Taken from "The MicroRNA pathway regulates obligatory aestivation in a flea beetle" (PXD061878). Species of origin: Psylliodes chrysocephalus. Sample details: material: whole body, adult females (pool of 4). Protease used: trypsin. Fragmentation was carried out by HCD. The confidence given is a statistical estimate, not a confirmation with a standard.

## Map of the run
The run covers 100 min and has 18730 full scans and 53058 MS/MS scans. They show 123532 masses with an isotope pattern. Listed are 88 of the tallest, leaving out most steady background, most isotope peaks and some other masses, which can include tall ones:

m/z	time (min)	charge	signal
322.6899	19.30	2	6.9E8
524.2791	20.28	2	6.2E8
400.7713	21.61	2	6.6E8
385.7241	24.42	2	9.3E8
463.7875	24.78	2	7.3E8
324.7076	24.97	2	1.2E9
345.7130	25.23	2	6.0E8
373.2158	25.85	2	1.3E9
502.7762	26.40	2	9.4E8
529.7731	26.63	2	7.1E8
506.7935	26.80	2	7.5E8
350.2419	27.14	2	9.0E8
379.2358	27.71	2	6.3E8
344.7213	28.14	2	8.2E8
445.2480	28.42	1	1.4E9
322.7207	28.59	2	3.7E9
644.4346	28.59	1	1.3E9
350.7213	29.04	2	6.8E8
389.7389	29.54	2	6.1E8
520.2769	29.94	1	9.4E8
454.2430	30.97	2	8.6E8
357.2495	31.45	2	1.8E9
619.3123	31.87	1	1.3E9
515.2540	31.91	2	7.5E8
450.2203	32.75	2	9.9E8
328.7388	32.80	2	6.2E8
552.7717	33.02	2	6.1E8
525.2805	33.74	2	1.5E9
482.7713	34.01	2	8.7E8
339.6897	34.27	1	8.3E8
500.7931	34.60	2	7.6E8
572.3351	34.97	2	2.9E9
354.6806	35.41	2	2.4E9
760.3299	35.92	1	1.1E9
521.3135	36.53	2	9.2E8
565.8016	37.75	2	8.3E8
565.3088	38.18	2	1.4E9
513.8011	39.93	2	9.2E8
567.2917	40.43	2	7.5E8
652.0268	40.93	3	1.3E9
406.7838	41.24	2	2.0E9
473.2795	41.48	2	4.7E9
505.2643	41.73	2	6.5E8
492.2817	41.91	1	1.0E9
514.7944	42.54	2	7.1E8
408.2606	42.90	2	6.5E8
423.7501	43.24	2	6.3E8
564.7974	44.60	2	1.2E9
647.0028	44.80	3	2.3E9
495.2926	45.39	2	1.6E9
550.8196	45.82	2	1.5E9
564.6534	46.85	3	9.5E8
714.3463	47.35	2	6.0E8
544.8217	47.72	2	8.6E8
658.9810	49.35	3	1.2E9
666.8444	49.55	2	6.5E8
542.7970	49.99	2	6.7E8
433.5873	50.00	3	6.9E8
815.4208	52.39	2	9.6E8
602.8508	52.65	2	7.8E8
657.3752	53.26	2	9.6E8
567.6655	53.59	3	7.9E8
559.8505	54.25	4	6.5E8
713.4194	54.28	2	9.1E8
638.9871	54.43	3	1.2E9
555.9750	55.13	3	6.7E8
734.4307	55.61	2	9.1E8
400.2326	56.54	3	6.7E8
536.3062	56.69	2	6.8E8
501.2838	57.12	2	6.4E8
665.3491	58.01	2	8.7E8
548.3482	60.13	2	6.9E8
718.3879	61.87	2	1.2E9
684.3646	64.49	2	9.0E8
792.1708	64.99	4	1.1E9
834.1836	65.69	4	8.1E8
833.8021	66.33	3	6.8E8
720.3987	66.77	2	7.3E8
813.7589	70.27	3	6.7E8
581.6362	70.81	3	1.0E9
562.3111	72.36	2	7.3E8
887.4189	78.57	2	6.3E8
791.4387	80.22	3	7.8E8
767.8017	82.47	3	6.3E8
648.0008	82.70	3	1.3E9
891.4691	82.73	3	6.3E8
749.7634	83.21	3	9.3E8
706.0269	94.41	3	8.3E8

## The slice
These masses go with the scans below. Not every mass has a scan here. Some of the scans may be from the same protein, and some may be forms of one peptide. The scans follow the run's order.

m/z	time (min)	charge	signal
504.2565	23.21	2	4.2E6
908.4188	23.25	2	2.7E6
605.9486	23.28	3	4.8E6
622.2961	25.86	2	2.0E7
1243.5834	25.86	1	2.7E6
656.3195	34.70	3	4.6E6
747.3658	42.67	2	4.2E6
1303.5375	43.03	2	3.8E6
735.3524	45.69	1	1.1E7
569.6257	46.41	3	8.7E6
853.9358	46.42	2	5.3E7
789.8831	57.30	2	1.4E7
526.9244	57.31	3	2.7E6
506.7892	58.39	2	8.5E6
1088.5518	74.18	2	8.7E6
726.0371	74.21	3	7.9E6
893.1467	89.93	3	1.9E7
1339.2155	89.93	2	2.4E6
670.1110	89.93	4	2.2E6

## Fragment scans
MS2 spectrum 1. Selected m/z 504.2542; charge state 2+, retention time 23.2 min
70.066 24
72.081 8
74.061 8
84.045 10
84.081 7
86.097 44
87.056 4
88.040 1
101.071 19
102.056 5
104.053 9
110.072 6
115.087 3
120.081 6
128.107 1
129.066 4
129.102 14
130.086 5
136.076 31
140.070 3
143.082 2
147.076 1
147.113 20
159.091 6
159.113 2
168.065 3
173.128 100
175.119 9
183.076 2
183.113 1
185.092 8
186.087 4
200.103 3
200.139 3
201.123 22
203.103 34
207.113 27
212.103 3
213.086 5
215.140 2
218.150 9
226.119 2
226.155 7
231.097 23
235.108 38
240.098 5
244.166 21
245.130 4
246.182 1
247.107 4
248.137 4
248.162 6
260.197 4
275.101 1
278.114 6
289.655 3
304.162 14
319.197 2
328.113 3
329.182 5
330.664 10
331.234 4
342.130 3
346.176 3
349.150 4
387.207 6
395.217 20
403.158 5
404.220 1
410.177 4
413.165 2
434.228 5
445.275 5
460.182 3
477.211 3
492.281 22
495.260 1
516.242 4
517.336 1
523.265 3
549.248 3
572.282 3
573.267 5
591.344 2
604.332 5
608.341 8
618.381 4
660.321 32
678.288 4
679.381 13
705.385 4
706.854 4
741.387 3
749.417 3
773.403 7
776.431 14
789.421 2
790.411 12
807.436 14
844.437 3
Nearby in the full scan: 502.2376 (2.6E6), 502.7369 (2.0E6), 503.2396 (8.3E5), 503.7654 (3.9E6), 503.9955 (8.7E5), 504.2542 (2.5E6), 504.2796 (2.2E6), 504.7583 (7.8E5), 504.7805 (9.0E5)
Possible identities:
1) YALPEDATK	99%
Assigned peaks: 70.066 is imm(P), 74.061 is imm(T), 84.045 is imm(E-H2O), 84.081 is imm(K-NH3), 86.097 is imm(L/I), 88.040 is imm(D), 102.056 is imm(E), 129.102 is y1-H2O, 130.086 is y1-NH3, 136.076 is imm(Y), 147.113 is y1, 207.113 is a2, 235.108 is b2, 248.162 is y2, 319.197 is y3, 330.664 is y6++, 342.130 is PED internal, 387.207 is y7++, 413.165 is PEDA internal, 434.228 is y4, 660.321 is y6, 773.403 is y7, 844.437 is y8
Probably co-isolated: SIQAYNIAK, charge 2, m/z 504.28; its peaks: 201.123 is b2, 218.150 is y2, 329.182 is b3, 331.234 is y3, 445.275 is y4, 608.341 is y5, 679.381 is y6, 790.411 is b7, 807.436 is y7

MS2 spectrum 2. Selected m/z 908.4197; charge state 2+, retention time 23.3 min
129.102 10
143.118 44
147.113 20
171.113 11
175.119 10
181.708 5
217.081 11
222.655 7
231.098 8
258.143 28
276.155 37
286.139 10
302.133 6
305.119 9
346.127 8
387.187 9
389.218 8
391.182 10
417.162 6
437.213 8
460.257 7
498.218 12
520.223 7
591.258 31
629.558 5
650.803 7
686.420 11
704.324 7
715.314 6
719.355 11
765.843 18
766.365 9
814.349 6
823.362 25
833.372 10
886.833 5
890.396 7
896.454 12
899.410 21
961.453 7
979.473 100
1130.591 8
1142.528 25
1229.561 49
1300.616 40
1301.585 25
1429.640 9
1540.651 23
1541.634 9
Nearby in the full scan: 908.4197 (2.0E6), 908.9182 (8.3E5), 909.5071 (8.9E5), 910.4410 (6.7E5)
Possible identities:
1) GIDTEASYPYKAEDEK	99%
Assigned peaks: 129.102 is y1-H2O, 143.118 is a2, 147.113 is y1, 171.113 is b2, 217.081 is DT internal, 231.098 is TE internal, 258.143 is a3, 276.155 is y2, 286.139 is b3, 302.133 is TEA internal, 387.187 is b4, 389.218 is PYK internal, 391.182 is y3, 417.162 is DTEA internal, 460.257 is PYKA internal, 498.218 is b5-H2O, 520.223 is y4, 591.258 is y5, 650.803 is y11++, 704.324 is b13-H2O++, 715.314 is y12++, 719.355 is y6, 765.843 is y13++, 814.349 is y14-H2O++, 823.362 is y14++, 899.410 is precursor-H2O++, 961.453 is y8-H2O, 979.473 is y8, 1142.528 is y9, 1229.561 is y10, 1300.616 is y11, 1429.640 is y12

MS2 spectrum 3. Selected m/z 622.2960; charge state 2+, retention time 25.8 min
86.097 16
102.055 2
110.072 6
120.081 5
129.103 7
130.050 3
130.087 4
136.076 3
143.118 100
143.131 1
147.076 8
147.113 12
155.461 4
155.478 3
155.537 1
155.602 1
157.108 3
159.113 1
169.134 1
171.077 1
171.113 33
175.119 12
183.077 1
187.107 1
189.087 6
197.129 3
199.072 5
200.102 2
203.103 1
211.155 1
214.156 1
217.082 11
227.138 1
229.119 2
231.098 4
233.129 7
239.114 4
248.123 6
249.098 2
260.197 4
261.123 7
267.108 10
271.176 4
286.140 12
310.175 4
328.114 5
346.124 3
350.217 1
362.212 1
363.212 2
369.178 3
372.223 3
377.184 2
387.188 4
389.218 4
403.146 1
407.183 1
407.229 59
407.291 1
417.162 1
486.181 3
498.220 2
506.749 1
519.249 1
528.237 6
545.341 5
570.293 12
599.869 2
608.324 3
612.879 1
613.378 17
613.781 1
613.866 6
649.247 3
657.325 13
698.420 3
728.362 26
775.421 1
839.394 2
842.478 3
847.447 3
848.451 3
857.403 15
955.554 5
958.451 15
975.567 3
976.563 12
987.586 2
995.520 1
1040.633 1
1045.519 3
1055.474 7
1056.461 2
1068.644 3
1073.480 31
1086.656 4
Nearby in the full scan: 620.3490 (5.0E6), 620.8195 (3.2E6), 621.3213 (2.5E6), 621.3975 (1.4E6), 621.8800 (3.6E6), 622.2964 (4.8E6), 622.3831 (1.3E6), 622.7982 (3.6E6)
Compared with scan 2, this peptide measures about 572.25 Da lighter. Shared peaks include scan 2's b2, b3, b4 and y1. Shifted by that mass: that scan's y8 to 407.229 (y3 here), y9 to 570.293 (y4 here), y10 to 657.325 (y5 here), y11 to 728.362 (y6 here), y12 to 857.403 (y7 here).
Possible identities:
1) GIDTEASYPYK	99%
Assigned peaks: 86.097 is imm(L/I), 102.055 is imm(E), 129.103 is y1-H2O, 130.087 is y1-NH3, 136.076 is imm(Y), 143.118 is a2, 147.113 is y1, 171.113 is b2, 189.087 is DT-CO internal, 199.072 is DT-H2O internal, 203.103 is TE-CO internal, 217.082 is DT internal, 229.119 is ID internal, 231.098 is TE internal, 233.129 is YP-CO internal, 261.123 is YP internal, 286.140 is b3, 310.175 is y2, 328.114 is DTE-H2O internal, 346.124 is DTE internal, 369.178 is b4-H2O, 387.188 is b4, 389.218 is y3-H2O, 407.229 is y3, 417.162 is DTEA internal, 498.220 is b5-H2O, 528.237 is y9-H2O++, 570.293 is y4, 613.781 is precursor-NH3++, 657.325 is y5, 728.362 is y6, 839.394 is y7-H2O, 857.403 is y7, 958.451 is y8, 1055.474 is y9-H2O, 1056.461 is y9-NH3, 1073.480 is y9

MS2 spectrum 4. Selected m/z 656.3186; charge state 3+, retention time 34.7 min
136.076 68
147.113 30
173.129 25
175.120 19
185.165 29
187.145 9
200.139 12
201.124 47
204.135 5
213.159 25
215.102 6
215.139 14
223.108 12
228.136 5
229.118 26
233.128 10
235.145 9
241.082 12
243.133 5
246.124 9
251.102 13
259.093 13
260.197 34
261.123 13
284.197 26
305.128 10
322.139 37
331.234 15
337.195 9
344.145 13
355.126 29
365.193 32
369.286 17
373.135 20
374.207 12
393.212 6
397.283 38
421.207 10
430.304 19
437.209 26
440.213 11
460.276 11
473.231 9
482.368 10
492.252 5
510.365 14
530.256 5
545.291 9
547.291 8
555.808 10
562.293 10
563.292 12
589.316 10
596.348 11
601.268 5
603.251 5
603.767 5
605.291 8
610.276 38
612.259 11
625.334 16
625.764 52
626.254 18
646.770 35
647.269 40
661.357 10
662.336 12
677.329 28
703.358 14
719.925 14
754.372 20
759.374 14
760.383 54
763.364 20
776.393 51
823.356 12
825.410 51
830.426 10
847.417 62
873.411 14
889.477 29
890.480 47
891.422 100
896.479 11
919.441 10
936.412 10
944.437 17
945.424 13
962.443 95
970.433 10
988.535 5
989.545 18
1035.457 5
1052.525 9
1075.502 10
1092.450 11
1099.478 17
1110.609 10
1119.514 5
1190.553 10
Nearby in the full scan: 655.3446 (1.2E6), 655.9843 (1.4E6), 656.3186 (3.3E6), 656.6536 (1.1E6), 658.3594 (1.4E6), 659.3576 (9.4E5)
Possible identities:
1) GATDKGFVDIDSGNEEALK at M+1	99%
Assigned peaks: 147.113 is y1, 260.197 is y2, 331.234 is y3, 344.145 is DID internal, 355.126 is NEE-H2O internal, 373.135 is NEE internal, 437.209 is b9-H2O++, 460.276 is y4, 473.231 is b5, 530.256 is b6, 589.316 is y5, 677.329 is b7, 703.358 is y6, 759.374 is b8-NH3, 760.383 is y7, 776.393 is b8, 847.417 is y8, 873.411 is b9-H2O, 891.422 is b9, 919.441 is y17++, 944.437 is y9-H2O, 945.424 is y9-NH3, 962.443 is y9, 1190.553 is y11

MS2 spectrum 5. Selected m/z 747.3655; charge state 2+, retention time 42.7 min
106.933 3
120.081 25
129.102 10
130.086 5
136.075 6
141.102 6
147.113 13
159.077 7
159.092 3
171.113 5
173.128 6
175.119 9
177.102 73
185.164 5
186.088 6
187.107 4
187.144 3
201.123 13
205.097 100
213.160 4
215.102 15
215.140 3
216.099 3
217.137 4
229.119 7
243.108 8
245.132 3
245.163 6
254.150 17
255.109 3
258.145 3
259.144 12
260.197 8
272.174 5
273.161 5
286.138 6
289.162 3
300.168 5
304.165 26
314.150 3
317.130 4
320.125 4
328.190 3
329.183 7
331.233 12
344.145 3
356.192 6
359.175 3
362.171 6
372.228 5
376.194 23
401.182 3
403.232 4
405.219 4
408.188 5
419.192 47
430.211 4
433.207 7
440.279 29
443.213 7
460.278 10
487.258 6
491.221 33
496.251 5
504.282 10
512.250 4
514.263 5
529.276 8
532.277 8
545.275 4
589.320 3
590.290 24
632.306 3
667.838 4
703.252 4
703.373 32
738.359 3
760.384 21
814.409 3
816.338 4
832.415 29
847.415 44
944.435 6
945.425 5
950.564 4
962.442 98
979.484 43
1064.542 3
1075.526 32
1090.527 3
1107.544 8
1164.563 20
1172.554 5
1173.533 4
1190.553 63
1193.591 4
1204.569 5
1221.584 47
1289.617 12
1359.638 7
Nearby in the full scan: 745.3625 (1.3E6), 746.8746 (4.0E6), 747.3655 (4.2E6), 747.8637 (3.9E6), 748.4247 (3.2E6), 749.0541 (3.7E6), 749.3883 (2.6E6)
Possible identities:
1) GFVDIDSGNEEALK	90%
Assigned peaks: 120.081 is imm(F), 129.102 is y1-H2O, 130.086 is y1-NH3, 147.113 is y1, 177.102 is a2, 187.107 is VD-CO internal, 201.123 is DI-CO internal, 205.097 is b2, 215.102 is VD internal, 229.119 is DI internal, 260.197 is y2, 304.165 is b3, 331.233 is y3, 344.145 is DID internal, 362.171 is FVD internal, 401.182 is b4-H2O, 419.192 is b4, 443.213 is VDID internal, 460.278 is y4, 504.282 is a5, 514.263 is b5-H2O, 532.277 is b5, 589.320 is y5, 738.359 is precursor-H2O++, 760.384 is y7, 847.415 is y8, 944.435 is y9-H2O, 962.442 is y9, 1075.526 is y10, 1173.533 is y11-NH3, 1190.553 is y11, 1289.617 is y12

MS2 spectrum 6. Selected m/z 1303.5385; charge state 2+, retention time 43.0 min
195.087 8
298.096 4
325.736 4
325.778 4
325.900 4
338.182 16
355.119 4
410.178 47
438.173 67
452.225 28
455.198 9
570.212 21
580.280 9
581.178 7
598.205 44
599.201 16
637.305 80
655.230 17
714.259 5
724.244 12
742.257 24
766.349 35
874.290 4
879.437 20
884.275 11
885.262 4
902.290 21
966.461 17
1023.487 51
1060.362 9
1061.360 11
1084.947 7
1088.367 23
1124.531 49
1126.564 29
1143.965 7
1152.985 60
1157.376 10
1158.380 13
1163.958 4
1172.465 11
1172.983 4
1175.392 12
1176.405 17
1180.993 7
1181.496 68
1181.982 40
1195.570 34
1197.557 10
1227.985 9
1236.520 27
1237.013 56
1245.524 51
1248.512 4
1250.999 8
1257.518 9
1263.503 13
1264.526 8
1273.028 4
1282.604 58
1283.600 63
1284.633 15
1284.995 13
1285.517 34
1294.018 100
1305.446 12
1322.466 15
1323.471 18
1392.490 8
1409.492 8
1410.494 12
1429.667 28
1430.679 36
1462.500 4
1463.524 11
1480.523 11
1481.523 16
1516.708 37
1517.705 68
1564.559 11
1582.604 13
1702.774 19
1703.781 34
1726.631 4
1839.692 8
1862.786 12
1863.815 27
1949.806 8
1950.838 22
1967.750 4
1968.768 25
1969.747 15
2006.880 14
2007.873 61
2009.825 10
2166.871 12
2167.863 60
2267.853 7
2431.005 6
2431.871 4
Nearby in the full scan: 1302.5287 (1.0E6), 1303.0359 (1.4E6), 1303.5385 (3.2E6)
Possible identities:
1) DQGHC(cam)GSC(cam)WSFSATGSLEGQNYR at M+2	99%
Assigned peaks: 195.087 is GH internal, 298.096 is HC(cam) internal, 338.182 is y2, 355.119 is GHC(cam) internal, 410.178 is a4, 438.173 is b4, 452.225 is y3, 570.212 is a5, 580.280 is y4, 581.178 is b5-NH3, 598.205 is b5, 637.305 is y5, 655.230 is b6, 714.259 is a7, 724.244 is b7-H2O, 742.257 is b7, 766.349 is y6, 874.290 is a8, 879.437 is y7, 884.275 is b8-H2O, 885.262 is b8-NH3, 902.290 is b8, 966.461 is y8, 1023.487 is y9, 1088.367 is b9, 1124.531 is y10, 1143.965 is y20-NH3++, 1157.376 is b10-H2O, 1158.380 is b10-NH3, 1172.465 is y21-NH3++, 1175.392 is b10, 1176.405 is b10 13C, 1180.993 is y21++, 1181.496 is y21++ 13C, 1195.570 is y11, 1236.520 is y22-NH3++, 1237.013 is y22-NH3++ 13C, 1282.604 is y12, 1283.600 is y12 13C, 1294.018 is precursor-NH3++, 1305.446 is b11-NH3, 1322.466 is b11, 1323.471 is b11 13C, 1392.490 is b12-NH3, 1409.492 is b12, 1410.494 is b12 13C, 1429.667 is y13, 1430.679 is y13 13C, 1463.524 is b13-NH3, 1480.523 is b13, 1481.523 is b13 13C, 1516.708 is y14, 1517.705 is y14 13C, 1564.559 is b14-NH3, 1702.774 is y15, 1703.781 is y15 13C, 1862.786 is y16, 1967.750 is b18, 1968.768 is b18 13C, 2006.880 is y18, 2007.873 is y18 13C, 2166.871 is y19, 2167.863 is y19 13C

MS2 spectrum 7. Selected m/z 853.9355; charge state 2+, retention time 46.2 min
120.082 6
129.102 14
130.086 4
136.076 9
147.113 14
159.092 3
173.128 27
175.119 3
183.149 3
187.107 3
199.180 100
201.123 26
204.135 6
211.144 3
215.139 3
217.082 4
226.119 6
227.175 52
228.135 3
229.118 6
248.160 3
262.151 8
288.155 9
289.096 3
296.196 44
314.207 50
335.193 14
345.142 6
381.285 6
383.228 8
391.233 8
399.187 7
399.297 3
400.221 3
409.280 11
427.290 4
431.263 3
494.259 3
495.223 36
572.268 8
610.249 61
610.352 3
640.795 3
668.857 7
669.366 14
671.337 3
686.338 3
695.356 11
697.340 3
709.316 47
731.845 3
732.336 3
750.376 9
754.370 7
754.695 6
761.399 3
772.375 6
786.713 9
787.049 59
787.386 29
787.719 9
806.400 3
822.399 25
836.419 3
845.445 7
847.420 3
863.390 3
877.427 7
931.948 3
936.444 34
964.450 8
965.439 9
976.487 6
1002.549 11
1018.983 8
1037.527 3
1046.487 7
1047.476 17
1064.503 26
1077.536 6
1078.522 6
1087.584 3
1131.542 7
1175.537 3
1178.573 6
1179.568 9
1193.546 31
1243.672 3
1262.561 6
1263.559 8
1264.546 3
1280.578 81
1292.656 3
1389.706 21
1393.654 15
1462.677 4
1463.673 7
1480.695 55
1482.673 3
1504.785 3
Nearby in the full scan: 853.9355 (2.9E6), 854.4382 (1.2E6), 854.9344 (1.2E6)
Possible identities:
1) LISLSEQNLVDC(cam)STK	99%
Assigned peaks: 129.102 is y1-H2O, 130.086 is y1-NH3, 147.113 is y1, 173.128 is IS-CO internal, 199.180 is a2, 201.123 is IS internal, 217.082 is SE internal, 227.175 is b2, 228.135 is NL internal, 248.160 is y2, 288.155 is SLS internal, 296.196 is b3-H2O, 314.207 is b3, 335.193 is y3, 345.142 is SEQ internal, 399.297 is a4, 409.280 is b4-H2O, 427.290 is b4, 495.223 is y4, 610.249 is y5, 640.795 is y11++, 697.340 is y12++, 709.316 is y6, 731.845 is y13-H2O++, 732.336 is y13-NH3++, 822.399 is y7, 936.444 is y8, 1046.487 is y9-H2O, 1047.476 is y9-NH3, 1064.503 is y9, 1175.537 is y10-H2O, 1193.546 is y10, 1262.561 is y11-H2O, 1263.559 is y11-NH3, 1280.578 is y11, 1393.654 is y12, 1462.677 is y13-H2O, 1463.673 is y13-NH3, 1480.695 is y13

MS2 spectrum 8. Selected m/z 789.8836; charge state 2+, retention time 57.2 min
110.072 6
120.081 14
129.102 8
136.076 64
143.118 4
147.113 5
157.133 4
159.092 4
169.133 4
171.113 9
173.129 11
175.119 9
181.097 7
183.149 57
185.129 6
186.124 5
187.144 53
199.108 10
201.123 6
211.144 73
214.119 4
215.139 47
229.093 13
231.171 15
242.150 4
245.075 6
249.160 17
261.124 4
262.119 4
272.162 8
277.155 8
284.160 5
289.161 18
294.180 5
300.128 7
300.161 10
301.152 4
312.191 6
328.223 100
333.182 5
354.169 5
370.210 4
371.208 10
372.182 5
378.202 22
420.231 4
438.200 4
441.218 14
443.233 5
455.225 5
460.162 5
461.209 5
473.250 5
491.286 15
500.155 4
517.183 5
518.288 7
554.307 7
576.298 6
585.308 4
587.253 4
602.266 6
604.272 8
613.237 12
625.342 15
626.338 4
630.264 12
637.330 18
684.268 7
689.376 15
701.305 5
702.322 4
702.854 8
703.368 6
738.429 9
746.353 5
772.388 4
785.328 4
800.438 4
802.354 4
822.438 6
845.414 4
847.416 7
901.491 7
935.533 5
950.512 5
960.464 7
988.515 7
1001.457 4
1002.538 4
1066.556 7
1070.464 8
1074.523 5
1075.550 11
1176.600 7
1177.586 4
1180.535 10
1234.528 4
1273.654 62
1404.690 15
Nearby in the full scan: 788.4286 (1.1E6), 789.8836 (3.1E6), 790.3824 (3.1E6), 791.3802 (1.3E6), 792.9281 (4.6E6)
Possible identities:
1) NNAC(cam)GIATQASYPLV	99%
Assigned peaks: 136.076 is imm(Y), 229.093 is b2, 231.171 is y2, 242.150 is GIA internal, 300.128 is b3, 301.152 is ATQ internal, 328.223 is y3, 460.162 is b4, 491.286 is y4, 500.155 is b5-NH3, 517.183 is b5, 613.237 is b6-NH3, 630.264 is b6, 701.305 is b7, 785.328 is b8-NH3, 802.354 is b8, 1001.457 is b10, 1070.464 is b11-H2O, 1234.528 is b12-NH3

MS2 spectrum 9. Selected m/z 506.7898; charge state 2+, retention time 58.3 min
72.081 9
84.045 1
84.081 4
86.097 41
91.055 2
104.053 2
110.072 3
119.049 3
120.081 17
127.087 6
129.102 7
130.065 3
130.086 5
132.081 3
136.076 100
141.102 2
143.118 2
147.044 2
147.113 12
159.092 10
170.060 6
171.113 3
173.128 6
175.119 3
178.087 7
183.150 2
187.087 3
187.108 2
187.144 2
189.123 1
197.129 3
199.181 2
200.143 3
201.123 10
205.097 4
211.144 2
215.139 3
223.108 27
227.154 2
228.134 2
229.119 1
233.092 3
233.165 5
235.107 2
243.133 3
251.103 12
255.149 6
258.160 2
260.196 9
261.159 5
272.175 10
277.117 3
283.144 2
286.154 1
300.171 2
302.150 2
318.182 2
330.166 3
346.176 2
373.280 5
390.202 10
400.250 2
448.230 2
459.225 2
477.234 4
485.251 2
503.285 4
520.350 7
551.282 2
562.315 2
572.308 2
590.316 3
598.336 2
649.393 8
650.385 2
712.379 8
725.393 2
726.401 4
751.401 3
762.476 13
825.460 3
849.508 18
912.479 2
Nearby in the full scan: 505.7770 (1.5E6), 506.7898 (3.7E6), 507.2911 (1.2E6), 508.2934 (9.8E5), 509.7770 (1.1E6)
Possible identities:
1) YSLEFLIK	99%
Assigned peaks: 84.045 is imm(E-H2O), 84.081 is imm(K-NH3), 86.097 is imm(L/I), 120.081 is imm(F), 129.102 is y1-H2O, 130.086 is y1-NH3, 136.076 is imm(Y), 147.113 is y1, 173.128 is SL-CO internal, 201.123 is SL internal, 215.139 is LE-CO internal, 223.108 is a2, 233.092 is b2-H2O, 233.165 is FL-CO internal, 243.133 is LE internal, 251.103 is b2, 260.196 is y2, 261.159 is FL internal, 277.117 is EF internal, 330.166 is SLE internal, 346.176 is b3-H2O, 373.280 is y3, 390.202 is LEF internal, 477.234 is SLEF internal, 503.285 is LEFL internal, 520.350 is y4, 649.393 is y5, 762.476 is y6, 849.508 is y7

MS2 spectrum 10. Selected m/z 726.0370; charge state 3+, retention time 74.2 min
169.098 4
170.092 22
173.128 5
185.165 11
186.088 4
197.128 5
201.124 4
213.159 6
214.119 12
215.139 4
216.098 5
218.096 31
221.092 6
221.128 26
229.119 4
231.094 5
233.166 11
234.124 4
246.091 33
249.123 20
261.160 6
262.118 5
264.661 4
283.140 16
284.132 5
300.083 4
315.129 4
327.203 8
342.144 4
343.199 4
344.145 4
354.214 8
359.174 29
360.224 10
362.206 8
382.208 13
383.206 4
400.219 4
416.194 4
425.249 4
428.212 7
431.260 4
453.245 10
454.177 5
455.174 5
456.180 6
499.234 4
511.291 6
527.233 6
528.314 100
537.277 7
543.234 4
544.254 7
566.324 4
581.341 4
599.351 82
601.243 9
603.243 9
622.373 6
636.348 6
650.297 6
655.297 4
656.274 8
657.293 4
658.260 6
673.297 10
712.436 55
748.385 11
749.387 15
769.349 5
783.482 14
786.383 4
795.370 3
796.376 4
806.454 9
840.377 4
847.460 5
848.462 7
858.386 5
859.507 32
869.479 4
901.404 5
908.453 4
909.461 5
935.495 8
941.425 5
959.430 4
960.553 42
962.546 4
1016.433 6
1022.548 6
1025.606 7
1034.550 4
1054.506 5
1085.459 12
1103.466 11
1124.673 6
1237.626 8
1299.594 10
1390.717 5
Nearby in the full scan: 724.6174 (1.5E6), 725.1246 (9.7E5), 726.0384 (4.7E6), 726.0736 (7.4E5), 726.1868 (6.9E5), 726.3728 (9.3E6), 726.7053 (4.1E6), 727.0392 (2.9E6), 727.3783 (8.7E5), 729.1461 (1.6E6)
Possible identities:
1) NMLGGAELDDSITFIAPANVK	99%
Assigned peaks: 169.098 is AP internal, 173.128 is SI-CO internal, 186.088 is AN internal, 197.128 is IT-H2O internal, 201.124 is SI internal, 214.119 is NV internal, 215.139 is IT internal, 218.096 is a2, 221.128 is TF-CO internal, 229.119 is LD internal, 233.166 is FI-CO internal, 246.091 is b2, 249.123 is TF internal, 261.160 is FI internal, 264.661 is y5++, 283.140 is PAN internal, 315.129 is GGAE internal, 342.144 is b3-NH3, 343.199 is y3-NH3, 344.145 is LDD internal, 359.174 is b3, 360.224 is y3, 362.206 is ITF internal, 382.208 is PANV internal, 416.194 is b4, 431.260 is y4, 511.291 is y5-NH3, 527.233 is b6-NH3, 528.314 is y5, 544.254 is b6, 599.351 is y6, 656.274 is b7-NH3, 673.297 is b7, 712.436 is y7, 769.349 is b8-NH3, 786.383 is b8, 859.507 is y8, 901.404 is b9, 909.461 is y18++, 960.553 is y9, 1016.433 is b10, 1085.459 is b11-H2O, 1103.466 is b11, 1299.594 is b13-H2O, 1390.717 is y13

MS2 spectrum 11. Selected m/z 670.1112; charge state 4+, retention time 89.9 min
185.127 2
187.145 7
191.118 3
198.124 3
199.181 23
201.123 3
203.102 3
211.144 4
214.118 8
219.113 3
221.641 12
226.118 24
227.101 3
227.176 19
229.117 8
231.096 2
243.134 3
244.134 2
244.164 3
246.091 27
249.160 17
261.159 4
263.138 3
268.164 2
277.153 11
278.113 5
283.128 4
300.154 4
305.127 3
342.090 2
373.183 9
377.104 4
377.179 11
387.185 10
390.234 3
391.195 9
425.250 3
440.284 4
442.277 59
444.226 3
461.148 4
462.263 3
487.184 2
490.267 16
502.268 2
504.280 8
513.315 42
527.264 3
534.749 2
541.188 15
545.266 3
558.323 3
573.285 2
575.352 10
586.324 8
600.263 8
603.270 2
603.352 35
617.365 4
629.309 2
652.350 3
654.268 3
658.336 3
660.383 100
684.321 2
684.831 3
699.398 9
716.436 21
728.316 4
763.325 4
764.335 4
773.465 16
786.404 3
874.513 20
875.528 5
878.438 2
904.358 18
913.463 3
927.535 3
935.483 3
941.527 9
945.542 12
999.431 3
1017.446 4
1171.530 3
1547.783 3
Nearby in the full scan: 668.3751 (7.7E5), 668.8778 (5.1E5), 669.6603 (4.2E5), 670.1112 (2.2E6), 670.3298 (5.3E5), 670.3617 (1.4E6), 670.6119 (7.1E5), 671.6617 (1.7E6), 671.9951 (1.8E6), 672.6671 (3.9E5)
Possible identities:
1) LIVNYIPQFATEDDLATIFAPIGR	90%
Assigned peaks: 185.127 is LA internal, 191.118 is FA-CO internal, 198.124 is PQ-CO internal, 199.181 is a2, 201.123 is DL-CO internal, 203.102 is TE-CO internal, 211.144 is IP internal, 214.118 is VN internal, 219.113 is FA internal, 221.641 is y4++, 226.118 is PQ internal, 227.176 is b2, 229.117 is DL internal, 231.096 is TE internal, 249.160 is YI-CO internal, 261.159 is IF internal, 268.164 is PIG internal, 277.153 is YI internal, 278.113 is NY internal, 300.154 is DLA internal, 377.179 is VNY internal, 391.195 is NYI internal, 425.250 is y4-NH3, 440.284 is b4, 442.277 is y4, 444.226 is PQFA internal, 461.148 is TEDD internal, 490.267 is IVNY internal, 502.268 is YIPQ internal, 513.315 is y5, 575.352 is a5, 586.324 is b5-NH3, 603.352 is b5, 660.383 is y6, 699.398 is b6-NH3, 716.436 is b6, 773.465 is y7, 786.404 is y15-H2O++, 874.513 is y8, 927.535 is y9-H2O, 945.542 is y9

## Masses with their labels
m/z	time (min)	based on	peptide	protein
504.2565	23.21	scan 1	YALPEDATK	Uncharacterized protein (A0A9P0CKP9)
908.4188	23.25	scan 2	GIDTEASYPYKAEDEK	Cathepsin L (A0A9P0D0D5)
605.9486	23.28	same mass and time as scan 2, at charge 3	GIDTEASYPYKAEDEK	Cathepsin L (A0A9P0D0D5)
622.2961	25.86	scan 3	GIDTEASYPYK	Cathepsin L (A0A9P0D0D5)
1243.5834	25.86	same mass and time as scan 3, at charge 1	GIDTEASYPYK	Cathepsin L (A0A9P0D0D5)
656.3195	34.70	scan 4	GATDKGFVDIDSGNEEALK at M+1	Cathepsin L (A0A9P0D0D5)
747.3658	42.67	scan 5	GFVDIDSGNEEALK	Cathepsin L (A0A9P0D0D5)
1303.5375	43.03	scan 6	DQGHC(cam)GSC(cam)WSFSATGSLEGQNYR at M+2	Cathepsin L (A0A9P0D0D5)
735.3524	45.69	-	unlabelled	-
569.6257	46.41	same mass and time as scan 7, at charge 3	LISLSEQNLVDC(cam)STK	Cathepsin L (A0A9P0D0D5)
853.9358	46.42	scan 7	LISLSEQNLVDC(cam)STK	Cathepsin L (A0A9P0D0D5)
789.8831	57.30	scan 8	NNAC(cam)GIATQASYPLV	Cathepsin L (A0A9P0D0D5)
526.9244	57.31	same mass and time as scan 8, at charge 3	NNAC(cam)GIATQASYPLV	Cathepsin L (A0A9P0D0D5)
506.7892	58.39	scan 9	YSLEFLIK	Uncharacterized protein (A0A9P0CKP9)
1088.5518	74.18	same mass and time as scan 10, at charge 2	NMLGGAELDDSITFIAPANVK	Cathepsin L (A0A9P0D0D5)
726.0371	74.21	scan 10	NMLGGAELDDSITFIAPANVK	Cathepsin L (A0A9P0D0D5)
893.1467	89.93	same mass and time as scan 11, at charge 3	LIVNYIPQFATEDDLATIFAPIGR	Uncharacterized protein (A0A9P0CKP9)
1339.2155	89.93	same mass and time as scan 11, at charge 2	LIVNYIPQFATEDDLATIFAPIGR	Uncharacterized protein (A0A9P0CKP9)
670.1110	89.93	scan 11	LIVNYIPQFATEDDLATIFAPIGR	Uncharacterized protein (A0A9P0CKP9)

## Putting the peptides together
- Scans 1, 9 and 11: 3 peptides of Uncharacterized protein (PSYICH_LOCUS4754, A0A9P0CKP9). These scans cover residues 51-74, 97-105 and 288-295 of its 470 residues.
- Scans 2, 3, 4, 5, 6, 7, 8 and 10: 8 peptides of Cathepsin L (PSYICH_LOCUS10168, A0A9P0D0D5). These scans cover residues 99-119, 137-159, 164-178, 201-216, 225-243 and 323-337 of its 337 residues.